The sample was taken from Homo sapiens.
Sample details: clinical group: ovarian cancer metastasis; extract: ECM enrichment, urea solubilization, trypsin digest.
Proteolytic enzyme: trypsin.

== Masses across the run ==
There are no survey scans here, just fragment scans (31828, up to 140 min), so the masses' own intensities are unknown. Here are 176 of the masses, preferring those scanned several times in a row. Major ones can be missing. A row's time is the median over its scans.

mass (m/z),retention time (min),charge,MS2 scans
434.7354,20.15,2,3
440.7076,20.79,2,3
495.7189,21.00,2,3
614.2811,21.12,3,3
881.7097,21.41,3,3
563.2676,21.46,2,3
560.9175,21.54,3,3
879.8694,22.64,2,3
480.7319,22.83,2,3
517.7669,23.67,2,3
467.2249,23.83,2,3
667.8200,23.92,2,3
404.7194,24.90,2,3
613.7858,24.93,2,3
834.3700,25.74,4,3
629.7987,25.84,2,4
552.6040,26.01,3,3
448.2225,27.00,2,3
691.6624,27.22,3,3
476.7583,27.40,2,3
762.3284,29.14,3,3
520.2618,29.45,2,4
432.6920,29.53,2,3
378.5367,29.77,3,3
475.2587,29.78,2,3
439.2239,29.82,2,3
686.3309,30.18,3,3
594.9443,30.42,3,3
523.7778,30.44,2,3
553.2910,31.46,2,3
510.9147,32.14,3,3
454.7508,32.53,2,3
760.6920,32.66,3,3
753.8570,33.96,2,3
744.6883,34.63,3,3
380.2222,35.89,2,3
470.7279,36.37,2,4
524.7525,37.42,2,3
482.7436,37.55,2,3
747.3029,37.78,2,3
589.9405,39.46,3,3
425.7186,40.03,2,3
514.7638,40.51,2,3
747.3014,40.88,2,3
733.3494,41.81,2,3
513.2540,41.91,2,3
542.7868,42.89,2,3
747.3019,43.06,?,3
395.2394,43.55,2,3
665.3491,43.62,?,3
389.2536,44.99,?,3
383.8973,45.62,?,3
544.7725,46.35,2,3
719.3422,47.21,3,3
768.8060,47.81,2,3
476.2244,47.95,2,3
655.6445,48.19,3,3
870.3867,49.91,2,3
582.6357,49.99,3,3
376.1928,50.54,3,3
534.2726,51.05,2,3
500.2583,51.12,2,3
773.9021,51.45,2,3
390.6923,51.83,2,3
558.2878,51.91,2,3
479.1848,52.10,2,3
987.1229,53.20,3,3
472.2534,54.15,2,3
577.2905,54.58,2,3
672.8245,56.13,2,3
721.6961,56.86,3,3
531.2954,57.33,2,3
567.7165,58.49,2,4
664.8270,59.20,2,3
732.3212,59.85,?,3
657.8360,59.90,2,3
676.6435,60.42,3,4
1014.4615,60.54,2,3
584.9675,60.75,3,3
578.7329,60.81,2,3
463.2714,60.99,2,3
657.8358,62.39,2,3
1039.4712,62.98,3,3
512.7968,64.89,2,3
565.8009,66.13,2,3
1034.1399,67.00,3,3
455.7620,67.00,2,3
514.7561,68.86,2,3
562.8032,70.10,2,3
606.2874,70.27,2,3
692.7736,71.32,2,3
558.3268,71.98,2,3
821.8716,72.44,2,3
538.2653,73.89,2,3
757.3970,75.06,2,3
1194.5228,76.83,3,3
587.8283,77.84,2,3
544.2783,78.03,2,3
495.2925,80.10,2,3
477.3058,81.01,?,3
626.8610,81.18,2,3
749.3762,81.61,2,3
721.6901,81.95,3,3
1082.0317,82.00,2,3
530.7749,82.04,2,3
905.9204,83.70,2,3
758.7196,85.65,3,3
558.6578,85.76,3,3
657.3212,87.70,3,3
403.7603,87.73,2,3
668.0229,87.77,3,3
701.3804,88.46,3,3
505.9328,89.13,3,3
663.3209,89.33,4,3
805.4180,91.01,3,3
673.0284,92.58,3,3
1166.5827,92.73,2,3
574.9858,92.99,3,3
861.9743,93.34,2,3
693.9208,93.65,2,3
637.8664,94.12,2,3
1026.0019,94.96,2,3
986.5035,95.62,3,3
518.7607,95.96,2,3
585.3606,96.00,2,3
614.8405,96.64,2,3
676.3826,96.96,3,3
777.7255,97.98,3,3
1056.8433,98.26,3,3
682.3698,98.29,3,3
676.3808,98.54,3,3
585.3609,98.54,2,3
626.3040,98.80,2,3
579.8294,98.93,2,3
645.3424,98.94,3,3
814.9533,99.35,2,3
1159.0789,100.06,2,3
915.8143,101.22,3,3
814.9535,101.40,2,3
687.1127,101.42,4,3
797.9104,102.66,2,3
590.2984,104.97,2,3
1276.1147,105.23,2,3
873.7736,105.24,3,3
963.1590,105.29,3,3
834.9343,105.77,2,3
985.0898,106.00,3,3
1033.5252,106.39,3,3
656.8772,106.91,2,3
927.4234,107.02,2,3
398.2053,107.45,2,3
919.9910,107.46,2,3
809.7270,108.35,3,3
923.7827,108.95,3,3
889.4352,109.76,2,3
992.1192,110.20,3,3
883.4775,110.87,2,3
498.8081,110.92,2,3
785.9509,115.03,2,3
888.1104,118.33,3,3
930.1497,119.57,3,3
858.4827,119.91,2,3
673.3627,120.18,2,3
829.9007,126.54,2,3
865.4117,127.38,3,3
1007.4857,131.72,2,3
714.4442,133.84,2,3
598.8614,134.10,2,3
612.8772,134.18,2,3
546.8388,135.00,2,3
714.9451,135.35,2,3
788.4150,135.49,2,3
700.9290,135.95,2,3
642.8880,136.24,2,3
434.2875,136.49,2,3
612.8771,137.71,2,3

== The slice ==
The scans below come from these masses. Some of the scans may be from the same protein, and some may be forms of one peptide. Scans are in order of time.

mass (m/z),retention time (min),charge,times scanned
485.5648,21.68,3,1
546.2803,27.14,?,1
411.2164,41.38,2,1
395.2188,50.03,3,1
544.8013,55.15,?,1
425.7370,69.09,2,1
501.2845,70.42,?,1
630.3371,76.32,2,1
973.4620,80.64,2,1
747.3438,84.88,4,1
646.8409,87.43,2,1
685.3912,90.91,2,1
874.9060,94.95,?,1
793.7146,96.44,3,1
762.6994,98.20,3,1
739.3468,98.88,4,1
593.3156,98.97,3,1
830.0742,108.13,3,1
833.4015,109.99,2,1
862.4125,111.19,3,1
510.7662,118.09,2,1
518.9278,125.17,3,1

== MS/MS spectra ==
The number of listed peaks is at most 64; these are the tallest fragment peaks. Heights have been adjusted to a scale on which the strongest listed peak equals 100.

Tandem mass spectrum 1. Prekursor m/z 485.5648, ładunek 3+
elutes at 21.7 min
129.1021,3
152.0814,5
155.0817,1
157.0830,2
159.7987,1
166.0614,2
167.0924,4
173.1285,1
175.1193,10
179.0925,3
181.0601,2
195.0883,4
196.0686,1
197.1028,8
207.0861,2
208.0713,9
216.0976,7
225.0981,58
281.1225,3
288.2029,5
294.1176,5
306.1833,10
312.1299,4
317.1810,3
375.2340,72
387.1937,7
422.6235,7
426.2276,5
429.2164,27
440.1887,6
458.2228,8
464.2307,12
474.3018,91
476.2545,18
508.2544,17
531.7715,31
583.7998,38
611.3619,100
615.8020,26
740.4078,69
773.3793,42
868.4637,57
Peaks accounted for: y(1) (175.12) | y(2) (288.20) | y(3) (375.23) | y(4) (474.30) | y(5) (611.36) | y(5)²⁺ (306.18) | y(6) (740.41) | y(7) (868.46) | y(8)²⁺ (508.25) | y(10)²⁺ (615.80) | b(2) (225.10) | b(3) (312.13) | b(4) (440.19) | b(5)²⁺ (294.12) | y(7)-NH3²⁺ (426.23) | y(8)-CH4SO²⁺ (476.25) | y(10)-CH4SO²⁺ (583.80) | b(2)-H2O (207.09) | a(2) (197.10) | p-CH4SO³⁺ (464.23) | int SQ (216.10)
Interpretation: SHSQM[+15.9949]QEHVSLR
Probability: 99%
Lower-ranked matches: none in contention

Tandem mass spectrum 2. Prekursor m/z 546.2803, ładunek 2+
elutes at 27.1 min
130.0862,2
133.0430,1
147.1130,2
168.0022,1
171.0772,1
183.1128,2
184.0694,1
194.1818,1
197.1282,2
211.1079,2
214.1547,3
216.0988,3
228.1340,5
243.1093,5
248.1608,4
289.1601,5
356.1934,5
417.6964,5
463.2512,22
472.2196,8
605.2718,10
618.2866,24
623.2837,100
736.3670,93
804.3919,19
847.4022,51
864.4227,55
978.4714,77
Peaks accounted for: y(1) (147.11) | y(2) (248.16) | y(4) (463.25) | y(5) (623.28) | y(6) (736.37) | y(7) (864.42) | y(8) (978.47) | b(2) (228.13) | b(3) (356.19) | y(1)-NH3 (130.09) | y(5)-H2O (605.27) | y(7)-NH3 (847.40) | b(2)-NH3 (211.11) | int SQ (216.10) | int NQ (243.11) | C(cam) immonium (133.04)
Interpretation: INQLC[+57.0215]SQTK
Probability: 99%
Lower-ranked matches: none in contention

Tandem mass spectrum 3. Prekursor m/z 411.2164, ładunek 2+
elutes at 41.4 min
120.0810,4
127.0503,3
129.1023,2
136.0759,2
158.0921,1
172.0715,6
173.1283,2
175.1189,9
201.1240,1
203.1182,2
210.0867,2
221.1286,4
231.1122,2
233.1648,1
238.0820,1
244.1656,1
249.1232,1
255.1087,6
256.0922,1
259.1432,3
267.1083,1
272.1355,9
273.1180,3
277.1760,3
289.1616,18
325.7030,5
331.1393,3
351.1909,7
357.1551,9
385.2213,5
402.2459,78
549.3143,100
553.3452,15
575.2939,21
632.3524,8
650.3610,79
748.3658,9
Peaks accounted for: y(1) (175.12) | y(2) (289.16) | y(3) (402.25) | y(4) (549.31) | y(5) (650.36) | b(2) (172.07) | b(3) (273.12) | y(1)-NH3 (158.09) | y(2)-NH3 (272.14) | y(3)-NH3 (385.22) | y(5)-H2O (632.35) | b(3)-H2O (255.11) | b(3)-NH3 (256.09) | int TF-CO (221.13) | int TF-H2O (231.11) | int TF (249.12) | F immonium (120.08)
Interpretation: GNTFLNR
Probability: 99%
Lower-ranked matches: none in contention

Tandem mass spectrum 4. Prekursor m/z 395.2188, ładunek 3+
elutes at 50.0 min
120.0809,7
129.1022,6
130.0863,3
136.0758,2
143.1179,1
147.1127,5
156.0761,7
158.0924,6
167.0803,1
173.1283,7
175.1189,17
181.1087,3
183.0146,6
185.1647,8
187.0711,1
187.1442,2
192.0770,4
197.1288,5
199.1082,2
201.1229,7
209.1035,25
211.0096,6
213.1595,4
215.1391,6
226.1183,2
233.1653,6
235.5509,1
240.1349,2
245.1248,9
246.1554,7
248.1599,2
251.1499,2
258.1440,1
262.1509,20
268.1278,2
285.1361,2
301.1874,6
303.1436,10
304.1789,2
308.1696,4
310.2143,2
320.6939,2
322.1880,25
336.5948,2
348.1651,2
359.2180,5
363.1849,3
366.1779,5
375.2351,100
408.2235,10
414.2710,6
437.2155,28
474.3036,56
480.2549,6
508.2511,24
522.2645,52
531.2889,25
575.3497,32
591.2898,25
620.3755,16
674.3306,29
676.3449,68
Peaks accounted for: y(1) (175.12) | y(2) (262.15) | y(3) (375.24) | y(4) (474.30) | y(5) (575.35) | b(2) (209.10) | b(3) (322.19) | b(4) (437.22) | b(5) (508.25) | y(1)-NH3 (158.09) | y(2)-NH3 (245.12) | b(3)-H2O (304.18) | b(6)-H2O (591.29) | a(2) (181.11) | a(5) (480.25) | int TV-CO (173.13) | int VL-CO (185.16) | int DA (187.07) | int TV (201.12) | int VL (213.16) | int HL (251.15) | int HLD (366.18)
Interpretation: AHLDATTVLSR
Probability: 99%
Lower-ranked matches: none in contention

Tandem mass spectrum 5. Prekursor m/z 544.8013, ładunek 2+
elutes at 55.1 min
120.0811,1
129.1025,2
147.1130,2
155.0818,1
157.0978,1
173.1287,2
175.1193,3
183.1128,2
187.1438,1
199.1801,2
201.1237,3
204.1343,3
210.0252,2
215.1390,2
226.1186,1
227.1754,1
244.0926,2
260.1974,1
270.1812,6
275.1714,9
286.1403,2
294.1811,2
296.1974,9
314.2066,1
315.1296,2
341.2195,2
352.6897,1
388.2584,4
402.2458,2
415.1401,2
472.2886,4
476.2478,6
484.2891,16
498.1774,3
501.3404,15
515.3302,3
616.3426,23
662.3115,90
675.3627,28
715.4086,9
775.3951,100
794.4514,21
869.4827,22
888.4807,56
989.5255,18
Peaks accounted for: y(1) (175.12) | y(4) (476.25) | y(6) (662.31) | y(7) (775.40) | y(8) (888.48) | y(9) (989.53) | b(2) (201.12) | b(3) (314.21) | b(2)-H2O (183.11) | b(3)-H2O (296.20) | a(2) (173.13) | int TI-CO (187.14) | int IL-CO (199.18) | int TI (215.14) | int IL (227.18)
Interpretation: VTILGETAER
Probability: 99%
Lower-ranked matches: none in contention

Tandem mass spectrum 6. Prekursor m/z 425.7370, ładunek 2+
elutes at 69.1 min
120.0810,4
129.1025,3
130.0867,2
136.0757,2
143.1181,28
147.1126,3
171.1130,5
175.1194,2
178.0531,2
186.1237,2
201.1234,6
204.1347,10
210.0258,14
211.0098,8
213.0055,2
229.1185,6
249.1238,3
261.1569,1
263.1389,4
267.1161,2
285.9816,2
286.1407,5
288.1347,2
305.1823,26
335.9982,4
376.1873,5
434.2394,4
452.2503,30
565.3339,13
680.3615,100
Peaks accounted for: y(1) (147.11) | y(2) (204.13) | y(3) (305.18) | y(4) (452.25) | y(5) (565.33) | y(6) (680.36) | b(2) (171.11) | b(3) (286.14) | y(1)-H2O (129.10) | y(1)-NH3 (130.09) | y(2)-H2O (186.12) | y(4)-H2O (434.24) | a(2) (143.12) | int ID-CO (201.12) | int ID (229.12) | int FT (249.12) | int DIF (376.19) | F immonium (120.08)
Interpretation: GIDIFTGK
Probability: 99%
Lower-ranked matches: none in contention

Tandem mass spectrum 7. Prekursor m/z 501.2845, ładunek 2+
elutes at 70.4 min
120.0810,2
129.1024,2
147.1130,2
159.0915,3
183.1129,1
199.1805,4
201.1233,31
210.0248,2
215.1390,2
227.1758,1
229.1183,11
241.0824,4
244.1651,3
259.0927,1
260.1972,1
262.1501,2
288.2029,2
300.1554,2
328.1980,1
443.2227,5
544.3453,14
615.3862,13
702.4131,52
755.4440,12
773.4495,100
Peaks accounted for: y(1) (147.11) | y(2) (260.20) | y(5) (544.35) | y(6) (615.39) | y(7) (702.41) | y(8) (773.45) | b(2) (229.12) | b(3) (300.16) | y(1)-H2O (129.10) | y(8)-H2O (755.44) | a(2) (201.12) | int LL-CO (199.18) | int LL (227.18)
Interpretation: DLASAGNLLK
Probability: 99%
Lower-ranked matches: none in contention

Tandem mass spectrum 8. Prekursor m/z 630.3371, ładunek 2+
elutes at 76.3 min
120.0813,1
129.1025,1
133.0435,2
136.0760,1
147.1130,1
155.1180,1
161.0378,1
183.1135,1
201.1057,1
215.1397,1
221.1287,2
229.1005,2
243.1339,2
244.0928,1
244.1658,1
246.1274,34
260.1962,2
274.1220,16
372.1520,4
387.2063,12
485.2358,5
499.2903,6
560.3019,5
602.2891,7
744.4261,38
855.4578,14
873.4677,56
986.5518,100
Peaks accounted for: y(1) (147.11) | y(2) (260.20) | y(6) (744.43) | y(7) (873.47) | y(8) (986.55) | b(2) (274.12) | b(3) (387.21) | y(1)-H2O (129.10) | y(4)-NH3 (499.29) | y(7)-H2O (855.46) | a(1) (133.04) | a(2) (246.13) | int LE-CO (215.14) | int LE (243.13) | int DQ (244.09) | int DQQ (372.15) | int LDQQ (485.24)
Interpretation: C[+57.0215]LLELDQQIK
Probability: 99%
Lower-ranked matches: none in contention

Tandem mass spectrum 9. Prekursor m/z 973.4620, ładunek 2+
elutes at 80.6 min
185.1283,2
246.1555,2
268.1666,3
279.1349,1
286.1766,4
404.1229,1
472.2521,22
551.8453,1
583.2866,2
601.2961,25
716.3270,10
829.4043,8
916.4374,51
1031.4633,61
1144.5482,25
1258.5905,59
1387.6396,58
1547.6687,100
Peaks accounted for: y(2) (246.16) | y(4) (472.25) | y(5) (601.30) | y(6) (716.33) | y(7) (829.40) | y(8) (916.44) | y(9) (1031.46) | y(10) (1144.55) | y(11) (1258.59) | y(12) (1387.64) | y(13) (1547.67) | b(2) (185.13) | b(3) (286.18) | y(5)-H2O (583.29) | b(3)-H2O (268.17) | int C[+57.0215]EN (404.12)
Interpretation: IATLC[+57.0215]ENLDSLDEPEAR
Probability: 99%
Lower-ranked matches: none in contention

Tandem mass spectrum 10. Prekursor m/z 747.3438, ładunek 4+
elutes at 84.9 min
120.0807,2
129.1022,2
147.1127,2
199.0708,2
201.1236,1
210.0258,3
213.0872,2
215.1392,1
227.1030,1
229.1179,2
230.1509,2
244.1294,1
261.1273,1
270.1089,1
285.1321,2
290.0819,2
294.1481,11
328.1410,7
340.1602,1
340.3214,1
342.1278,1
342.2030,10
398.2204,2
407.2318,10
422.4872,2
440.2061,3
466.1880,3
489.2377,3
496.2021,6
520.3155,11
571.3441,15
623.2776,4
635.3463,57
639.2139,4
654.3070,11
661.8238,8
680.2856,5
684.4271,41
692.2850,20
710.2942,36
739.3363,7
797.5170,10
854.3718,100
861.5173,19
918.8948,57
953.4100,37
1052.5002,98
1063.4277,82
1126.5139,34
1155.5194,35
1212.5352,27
Peaks accounted for: y(1) (147.11) | y(2) (294.15) | y(3) (407.23) | y(4) (520.32) | y(5) (635.35) | y(7) (861.52) | b(7) (623.28) | b(12) (1155.52) | b(13) (1212.54) | b(18)²⁺ (854.37) | b(19)²⁺ (918.89) | b(21)²⁺ (1063.43) | y(1)-H2O (129.10) | y(2)-CH4SO (230.15) | y(5)-CH4SO (571.34) | y(6)-CH4SO (684.43) | y(7)-CH4SO (797.52) | int LD-CO (201.12) | int PE (227.10) | int LD (229.12) | int IM[+15.9949] (261.13) | int EC[+57.0215] (290.08) | int GPQG (340.16) | int ILD (342.20) | int DIIM[+15.9949] (489.24) | int PP[+15.9949]GP[+15.9949]D (496.20)
Interpretation: GPEGPQGPP[+15.9949]GHQGPP[+15.9949]GP[+15.9949]DEC[+57.0215]EILDIIM[+15.9949]K
Probability: 20%
Lower-ranked matches: GPEGPQGPP[+15.9949]GHQGP[+15.9949]P[+15.9949]GPDEC[+57.0215]EILDIIM[+15.9949]K, probability 15%

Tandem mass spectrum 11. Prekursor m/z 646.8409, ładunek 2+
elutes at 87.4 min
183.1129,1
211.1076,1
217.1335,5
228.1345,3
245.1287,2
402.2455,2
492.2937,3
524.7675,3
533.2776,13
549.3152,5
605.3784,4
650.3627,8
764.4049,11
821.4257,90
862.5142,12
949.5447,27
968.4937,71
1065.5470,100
Compared with scan 3, the neutral mass is about 471.25 Da heavier. The peaks in common include scan 3's y(3), y(4) and y(5).
Peaks accounted for: y(3) (402.25) | y(4) (549.32) | y(5) (650.36) | y(6) (764.40) | y(7) (821.43) | y(8) (968.49) | y(9) (1065.55) | y(9)²⁺ (533.28) | b(2) (228.13) | y(9)-NH3²⁺ (524.77) | b(2)-NH3 (211.11) | int PF-CO (217.13) | int PF (245.13)
Interpretation: LNPFGNTFLNR
Probability: 99%
Lower-ranked matches: none in contention
Likely interfering peptide: DTQSGSLLFIGR (2+), giving y(4) (492.29) | y(5) (605.38) | y(8) (862.51) | y(9) (949.54)

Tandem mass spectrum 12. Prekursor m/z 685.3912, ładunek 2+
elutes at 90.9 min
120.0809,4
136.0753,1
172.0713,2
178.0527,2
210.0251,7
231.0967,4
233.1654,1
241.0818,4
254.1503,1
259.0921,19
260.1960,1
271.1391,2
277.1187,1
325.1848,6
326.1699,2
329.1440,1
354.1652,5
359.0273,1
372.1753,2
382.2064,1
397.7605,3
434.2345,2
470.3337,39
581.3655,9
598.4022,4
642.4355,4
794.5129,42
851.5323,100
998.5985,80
Peaks accounted for: y(2) (260.20) | y(4) (470.33) | y(7) (794.51) | y(7)²⁺ (397.76) | y(8) (851.53) | y(9) (998.60) | b(2) (259.09) | b(3) (372.18) | y(5)-NH3 (581.37) | b(2)-H2O (241.08) | b(3)-H2O (354.17) | a(2) (231.10) | int GPV (254.15) | int PVQ (325.18) | int GPVQ (382.21) | F immonium (120.08)
Interpretation: EEIFGPVQPILK
Probability: 99%
Lower-ranked matches: none in contention

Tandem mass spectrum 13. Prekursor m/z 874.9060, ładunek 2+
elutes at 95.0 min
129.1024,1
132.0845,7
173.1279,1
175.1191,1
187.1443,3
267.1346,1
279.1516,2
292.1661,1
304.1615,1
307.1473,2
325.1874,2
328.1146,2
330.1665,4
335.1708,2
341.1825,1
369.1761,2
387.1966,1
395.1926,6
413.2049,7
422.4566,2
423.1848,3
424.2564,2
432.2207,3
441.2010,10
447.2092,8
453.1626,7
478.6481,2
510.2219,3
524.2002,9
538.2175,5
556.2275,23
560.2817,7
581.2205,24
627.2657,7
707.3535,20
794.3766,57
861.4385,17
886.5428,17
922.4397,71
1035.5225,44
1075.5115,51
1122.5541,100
Peaks accounted for: y(1) (175.12) | y(2) (304.16) | y(3) (432.22) | y(4) (560.28) | y(5) (707.35) | y(6) (794.38) | y(7) (922.44) | y(8) (1035.52) | y(9) (1122.55) | b(3) (328.11) | b(4) (441.20) | b(5) (556.23) | b(6) (627.27) | b(4)-H2O (423.18) | b(5)-H2O (538.22) | a(4) (413.20) | int DTL (330.17)
Interpretation: [-17.0265]-QDTLDASLQSFQQER
Probability: 99%
Lower-ranked matches: none in contention

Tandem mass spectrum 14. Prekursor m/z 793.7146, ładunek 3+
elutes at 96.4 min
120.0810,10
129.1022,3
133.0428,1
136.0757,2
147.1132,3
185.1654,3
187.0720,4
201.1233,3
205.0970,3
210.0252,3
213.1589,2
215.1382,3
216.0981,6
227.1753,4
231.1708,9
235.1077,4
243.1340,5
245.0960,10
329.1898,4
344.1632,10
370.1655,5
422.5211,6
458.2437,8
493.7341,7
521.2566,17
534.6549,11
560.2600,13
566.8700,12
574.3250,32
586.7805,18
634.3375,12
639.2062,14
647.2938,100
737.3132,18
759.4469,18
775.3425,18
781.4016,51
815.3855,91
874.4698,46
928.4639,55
Peaks accounted for: y(2) (231.17) | y(5) (574.33) | y(7) (759.45) | y(8) (874.47) | b(2) (205.10) | b(5) (560.26) | b(6) (647.29) | b(8) (815.39) | b(9) (928.46) | b(11)²⁺ (586.78) | y(2)-H2O (213.16) | int DA (187.07) | int LE-CO (215.14) | int LE (243.13) | int PM[+15.9949] (245.10) | int PM[+15.9949]V (344.16) | F immonium (120.08)
Interpretation: FGAFHSPALEDADFDGKPM[+15.9949]VLV
Probability: 50%
Lower-ranked matches: FGAFHSPALEDADFDGKP[+15.9949]MVLV, probability 40%

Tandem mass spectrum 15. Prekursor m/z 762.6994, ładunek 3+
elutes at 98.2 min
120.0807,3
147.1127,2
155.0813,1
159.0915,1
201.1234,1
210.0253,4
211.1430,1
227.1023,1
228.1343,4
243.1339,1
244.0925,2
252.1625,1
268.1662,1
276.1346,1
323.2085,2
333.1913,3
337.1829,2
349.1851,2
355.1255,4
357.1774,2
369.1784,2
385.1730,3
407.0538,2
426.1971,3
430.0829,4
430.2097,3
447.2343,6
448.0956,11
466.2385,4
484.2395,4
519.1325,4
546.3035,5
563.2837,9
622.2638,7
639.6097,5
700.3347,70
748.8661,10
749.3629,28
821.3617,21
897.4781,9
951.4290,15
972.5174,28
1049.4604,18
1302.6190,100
Peaks accounted for: y(1) (147.11) | y(2) (333.19) | y(3) (447.23) | y(4) (546.30) | y(6) (821.36) | y(11) (1302.62) | y(12)²⁺ (700.33) | y(13)²⁺ (748.87) | b(2) (228.13) | b(3) (357.18) | y(3)-NH3 (430.21) | int PG (155.08) | int NE (244.09) | int FQ (276.13) | int PPPG (349.19) | int PGVN[+0.9840] (369.18) | int PPPGVN[+0.9840] (563.28) | F immonium (120.08) | W immonium (159.09)
Interpretation: LNEASFQPPPGVN[+0.9840]IC[+57.0215]DVNWK
Probability: 95%
Lower-ranked matches: none in contention

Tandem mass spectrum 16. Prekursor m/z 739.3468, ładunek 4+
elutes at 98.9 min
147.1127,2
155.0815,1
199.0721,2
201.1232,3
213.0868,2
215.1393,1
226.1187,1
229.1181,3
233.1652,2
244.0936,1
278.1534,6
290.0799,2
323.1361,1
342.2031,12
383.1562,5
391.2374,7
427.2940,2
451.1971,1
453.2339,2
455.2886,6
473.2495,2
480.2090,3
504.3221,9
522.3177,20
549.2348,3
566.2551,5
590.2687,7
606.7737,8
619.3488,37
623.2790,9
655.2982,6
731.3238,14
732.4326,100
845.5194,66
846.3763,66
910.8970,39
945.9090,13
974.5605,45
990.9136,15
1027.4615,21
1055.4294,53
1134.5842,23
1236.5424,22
Peaks accounted for: y(1) (147.11) | y(2) (278.15) | y(3) (391.24) | y(4) (504.32) | y(5) (619.35) | y(6) (732.43) | y(7) (845.52) | y(8) (974.56) | y(9) (1134.58) | b(2) (155.08) | b(6) (566.26) | b(7) (623.28) | b(11) (1027.46) | b(13)²⁺ (606.77) | b(14)²⁺ (655.30) | b(18)²⁺ (846.38) | b(19)²⁺ (910.90) | b(20)²⁺ (990.91) | b(21)²⁺ (1055.43) | b(4)-H2O (323.14) | b(6)-NH3 (549.23) | b(16)-H2O²⁺ (731.32) | int LD-CO (201.12) | int PD (213.09) | int PQ (226.12) | int LD (229.12) | int EC[+57.0215] (290.08) | int ILD (342.20) | int P[+15.9949]GPD (383.16) | int ILDI (455.29) | int PP[+15.9949]GPD (480.21) | int PP[+15.9949]GHQG (590.27)
Interpretation: GPEGPQGPP[+15.9949]GHQGPP[+15.9949]GPDEC[+57.0215]EILDIIMK
Probability: 65%
Lower-ranked matches: none in contention

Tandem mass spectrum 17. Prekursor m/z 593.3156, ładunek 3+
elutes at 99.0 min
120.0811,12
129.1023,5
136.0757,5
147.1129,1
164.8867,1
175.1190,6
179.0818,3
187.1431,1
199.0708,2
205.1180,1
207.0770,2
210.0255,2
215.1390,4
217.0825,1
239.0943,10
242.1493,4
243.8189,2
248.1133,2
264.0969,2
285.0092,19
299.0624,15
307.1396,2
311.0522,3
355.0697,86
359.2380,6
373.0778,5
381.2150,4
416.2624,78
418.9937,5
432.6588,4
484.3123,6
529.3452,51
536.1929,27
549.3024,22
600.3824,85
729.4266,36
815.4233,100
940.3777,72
Peaks accounted for: y(1) (175.12) | y(3) (359.24) | y(4) (416.26) | y(5) (529.35) | y(6) (600.38) | y(7) (729.43) | b(4) (484.31) | b(7) (815.42) | int SE-H2O (199.07) | int SE (217.08) | int AIG (242.15) | F immonium (120.08)
Interpretation: KLEISDEFSEAIGALR
Probability: 99%
Lower-ranked matches: none in contention

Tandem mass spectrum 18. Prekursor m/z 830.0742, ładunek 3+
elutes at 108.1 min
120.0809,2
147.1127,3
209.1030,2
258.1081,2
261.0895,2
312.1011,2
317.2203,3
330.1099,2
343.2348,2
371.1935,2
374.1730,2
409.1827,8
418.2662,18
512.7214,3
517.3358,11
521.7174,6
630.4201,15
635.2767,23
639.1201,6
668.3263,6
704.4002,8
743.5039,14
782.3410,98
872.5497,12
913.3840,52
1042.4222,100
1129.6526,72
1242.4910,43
Peaks accounted for: y(1) (147.11) | y(3) (317.22) | y(4) (418.27) | y(5) (517.34) | y(6) (630.42) | y(7) (743.50) | y(8) (872.55) | y(10) (1129.65) | b(2) (209.10) | b(4) (409.18) | b(6) (635.28) | b(7) (782.34) | b(8) (913.38) | b(9) (1042.42) | b(9)²⁺ (521.72) | b(9)-H2O²⁺ (512.72) | b(11)-H2O (1242.49) | int EQ (258.11) | int ME (261.09) | int QEI (371.19) | int PEF (374.17) | F immonium (120.08)
Interpretation: HAEAPEFMEMSVEQEILVTGIK
Probability: 99%
Lower-ranked matches: none in contention

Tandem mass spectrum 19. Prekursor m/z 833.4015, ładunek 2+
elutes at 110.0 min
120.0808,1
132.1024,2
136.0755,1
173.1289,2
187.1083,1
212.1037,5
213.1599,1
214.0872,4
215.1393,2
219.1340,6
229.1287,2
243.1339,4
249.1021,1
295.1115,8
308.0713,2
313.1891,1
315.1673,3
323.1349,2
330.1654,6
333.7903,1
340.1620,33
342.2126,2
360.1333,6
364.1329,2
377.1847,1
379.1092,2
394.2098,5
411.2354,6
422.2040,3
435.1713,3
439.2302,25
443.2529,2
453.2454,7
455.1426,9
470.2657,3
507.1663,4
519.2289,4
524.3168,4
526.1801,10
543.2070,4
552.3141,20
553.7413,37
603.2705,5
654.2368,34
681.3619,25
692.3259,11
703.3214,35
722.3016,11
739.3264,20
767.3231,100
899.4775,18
Peaks accounted for: y(1) (132.10) | y(2) (219.13) | y(8) (899.48) | b(2) (295.11) | b(3) (455.14) | b(4) (526.18) | b(5) (654.24) | b(6) (767.32) | y(3)-H2O (330.17) | y(4)-H2O (443.25) | b(6)-CH4SO (703.32) | a(6) (739.33) | int AQL (313.19) | int PNQ (340.16) | int C[+57.0215]AQ (360.13) | int M[+15.9949]C[+57.0215]A (379.11) | int PNQV (439.23) | int QLPN (453.25) | int M[+15.9949]C[+57.0215]AQ (507.17) | int PNQVL (552.31) | int PNQVLE (681.36) | F immonium (120.08)
Interpretation: FM[+15.9949]C[+57.0215]AQLPNQVLESI
Probability: 99%
Lower-ranked matches: none in contention

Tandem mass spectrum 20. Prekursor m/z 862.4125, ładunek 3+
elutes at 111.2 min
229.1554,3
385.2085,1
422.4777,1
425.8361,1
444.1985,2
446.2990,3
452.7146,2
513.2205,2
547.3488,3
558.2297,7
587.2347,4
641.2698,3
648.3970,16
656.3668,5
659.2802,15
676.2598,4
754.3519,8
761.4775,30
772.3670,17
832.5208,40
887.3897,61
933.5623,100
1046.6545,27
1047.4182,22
Peaks accounted for: y(4) (446.30) | y(5) (547.35) | y(6) (648.40) | y(7) (761.48) | y(8) (832.52) | y(9) (933.56) | y(10) (1046.65) | b(4) (558.23) | b(5) (659.28) | b(6) (772.37) | b(7) (887.39) | b(7)²⁺ (444.20) | b(8) (1047.42) | b(11)²⁺ (676.26) | b(5)-H2O (641.27) | b(6)-H2O (754.35)
Interpretation: [+43.0058]-TFHETLDC[+57.0215]C[+57.0215]GSSTLTALTTSVLK
Probability: 90%
Lower-ranked matches: none in contention

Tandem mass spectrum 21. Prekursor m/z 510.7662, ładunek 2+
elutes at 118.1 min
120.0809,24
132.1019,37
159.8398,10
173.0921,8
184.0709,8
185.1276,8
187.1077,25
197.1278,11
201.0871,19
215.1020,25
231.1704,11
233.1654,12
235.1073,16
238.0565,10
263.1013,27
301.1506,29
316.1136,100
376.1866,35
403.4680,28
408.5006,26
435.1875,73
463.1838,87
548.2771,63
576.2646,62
Peaks accounted for: y(1) (132.10) | y(2) (231.17) | b(2) (201.09) | b(3) (316.11) | b(4) (463.18) | b(5) (576.26) | a(2) (173.09) | a(4) (435.19) | int VD-CO (187.11) | int VD (215.10) | int DF-CO (235.11) | int DF (263.10) | int DFI (376.19) | F immonium (120.08)
Interpretation: AEDFIVDVI
Probability: 99%
Lower-ranked matches: none in contention

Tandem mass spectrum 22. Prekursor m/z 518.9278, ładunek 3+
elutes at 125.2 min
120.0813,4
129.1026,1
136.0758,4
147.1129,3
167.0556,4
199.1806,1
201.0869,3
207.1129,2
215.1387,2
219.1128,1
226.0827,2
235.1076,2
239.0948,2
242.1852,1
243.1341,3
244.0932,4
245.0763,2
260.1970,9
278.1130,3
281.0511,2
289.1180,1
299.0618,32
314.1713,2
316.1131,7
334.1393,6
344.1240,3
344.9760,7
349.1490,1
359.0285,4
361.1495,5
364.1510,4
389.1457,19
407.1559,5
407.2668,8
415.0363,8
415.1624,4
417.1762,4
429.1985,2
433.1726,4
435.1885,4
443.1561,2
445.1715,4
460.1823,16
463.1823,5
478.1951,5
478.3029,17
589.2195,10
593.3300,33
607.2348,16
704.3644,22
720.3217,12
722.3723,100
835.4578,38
Peaks accounted for: y(1) (147.11) | y(2) (260.20) | y(3) (407.27) | y(4) (478.30) | y(5) (593.33) | y(6) (722.37) | y(7) (835.46) | b(2) (244.09) | b(3) (407.16) | b(4) (478.20) | b(5) (607.23) | b(6) (720.32) | y(1)-H2O (129.10) | y(2)-H2O (242.19) | y(6)-H2O (704.36) | b(2)-H2O (226.08) | b(3)-H2O (389.15) | b(4)-H2O (460.18) | int AE (201.09) | int YA-CO (207.11) | int EL-CO (215.14) | int AF (219.11) | int YA (235.11) | int EL (243.13) | int ED (245.08) | int NY (278.11) | int AEL (314.17) | int EDA (316.11) | int DAF (334.14) | int NYA (349.15) | int YAE (364.15) | int LEDA (429.20) | int EDAF (463.18) | F immonium (120.08) | Y immonium (136.08)
Interpretation: ENYAELLEDAFLK
Probability: 99%
Lower-ranked matches: none in contention

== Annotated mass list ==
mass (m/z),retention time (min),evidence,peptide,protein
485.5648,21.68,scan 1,SHSQM[+15.9949]QEHVSLR,COL6A1
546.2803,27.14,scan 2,INQLC[+57.0215]SQTK,IFI16
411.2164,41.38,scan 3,GNTFLNR,EHD2
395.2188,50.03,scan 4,AHLDATTVLSR,ATP5F1B
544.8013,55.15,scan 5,VTILGETAER,SPTA1
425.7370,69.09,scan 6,GIDIFTGK,EIF5A (or a close relative)
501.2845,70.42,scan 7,DLASAGNLLK,SPTA1
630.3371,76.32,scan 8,C[+57.0215]LLELDQQIK,SPTA1
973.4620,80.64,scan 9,IATLC[+57.0215]ENLDSLDEPEAR,AP1B1
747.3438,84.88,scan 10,GPEGPQGPP[+15.9949]GHQGPP[+15.9949]GP[+15.9949]DEC[+57.0215]EILDIIM[+15.9949]K (only a guess),"COL6A1, if the peptide is right"
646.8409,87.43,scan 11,LNPFGNTFLNR,EHD2
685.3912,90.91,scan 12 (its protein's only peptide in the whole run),EEIFGPVQPILK,ALDH1A3 (rests on one peptide)
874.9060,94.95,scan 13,[-17.0265]-QDTLDASLQSFQQER,SPTA1
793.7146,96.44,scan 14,FGAFHSPALEDADFDGKPM[+15.9949]VLV (site uncertain),EHD2
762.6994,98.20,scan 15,LNEASFQPPPGVN[+0.9840]IC[+57.0215]DVNWK,SYPL1
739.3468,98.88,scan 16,GPEGPQGPP[+15.9949]GHQGPP[+15.9949]GPDEC[+57.0215]EILDIIMK (uncertain),"COL6A1, if the peptide is right"
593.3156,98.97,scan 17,KLEISDEFSEAIGALR,EHD2
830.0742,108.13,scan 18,HAEAPEFMEMSVEQEILVTGIK,ATP5F1B
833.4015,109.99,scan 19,FM[+15.9949]C[+57.0215]AQLPNQVLESI,EHD2
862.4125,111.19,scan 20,[+43.0058]-TFHETLDC[+57.0215]C[+57.0215]GSSTLTALTTSVLK,CD81
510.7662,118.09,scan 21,AEDFIVDVI,SAMHD1
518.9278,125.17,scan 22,ENYAELLEDAFLK,COL6A1

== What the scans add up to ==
- Scans 1 and 22: 2 peptides of Collagen alpha-1(VI) chain (COL6A1, P12109). These scans cover residues 666-677 and 791-803 of its 1028 residues. Scans 10 and 16 may belong here too.
- Scans 3, 11, 14, 17 and 19: 5 peptides of EH domain-containing protein 2 (EHD2, Q9NZN4). These scans cover residues 42-63, 125-149 and 193-208 of its 543 residues.
- Scans 4 and 18: 2 peptides of ATP synthase F(1) complex subunit beta, mitochondrial (ATP5F1B, P06576). These scans cover residues 167-188 and 377-387 of its 529 residues.
- Scans 5, 7, 8 and 13: 4 peptides of Spectrin alpha chain, erythrocytic 1 (SPTA1, P02549). These scans cover residues 1239-1248, 1638-1647, 1970-1984 and 2101-2110 of its 2419 residues.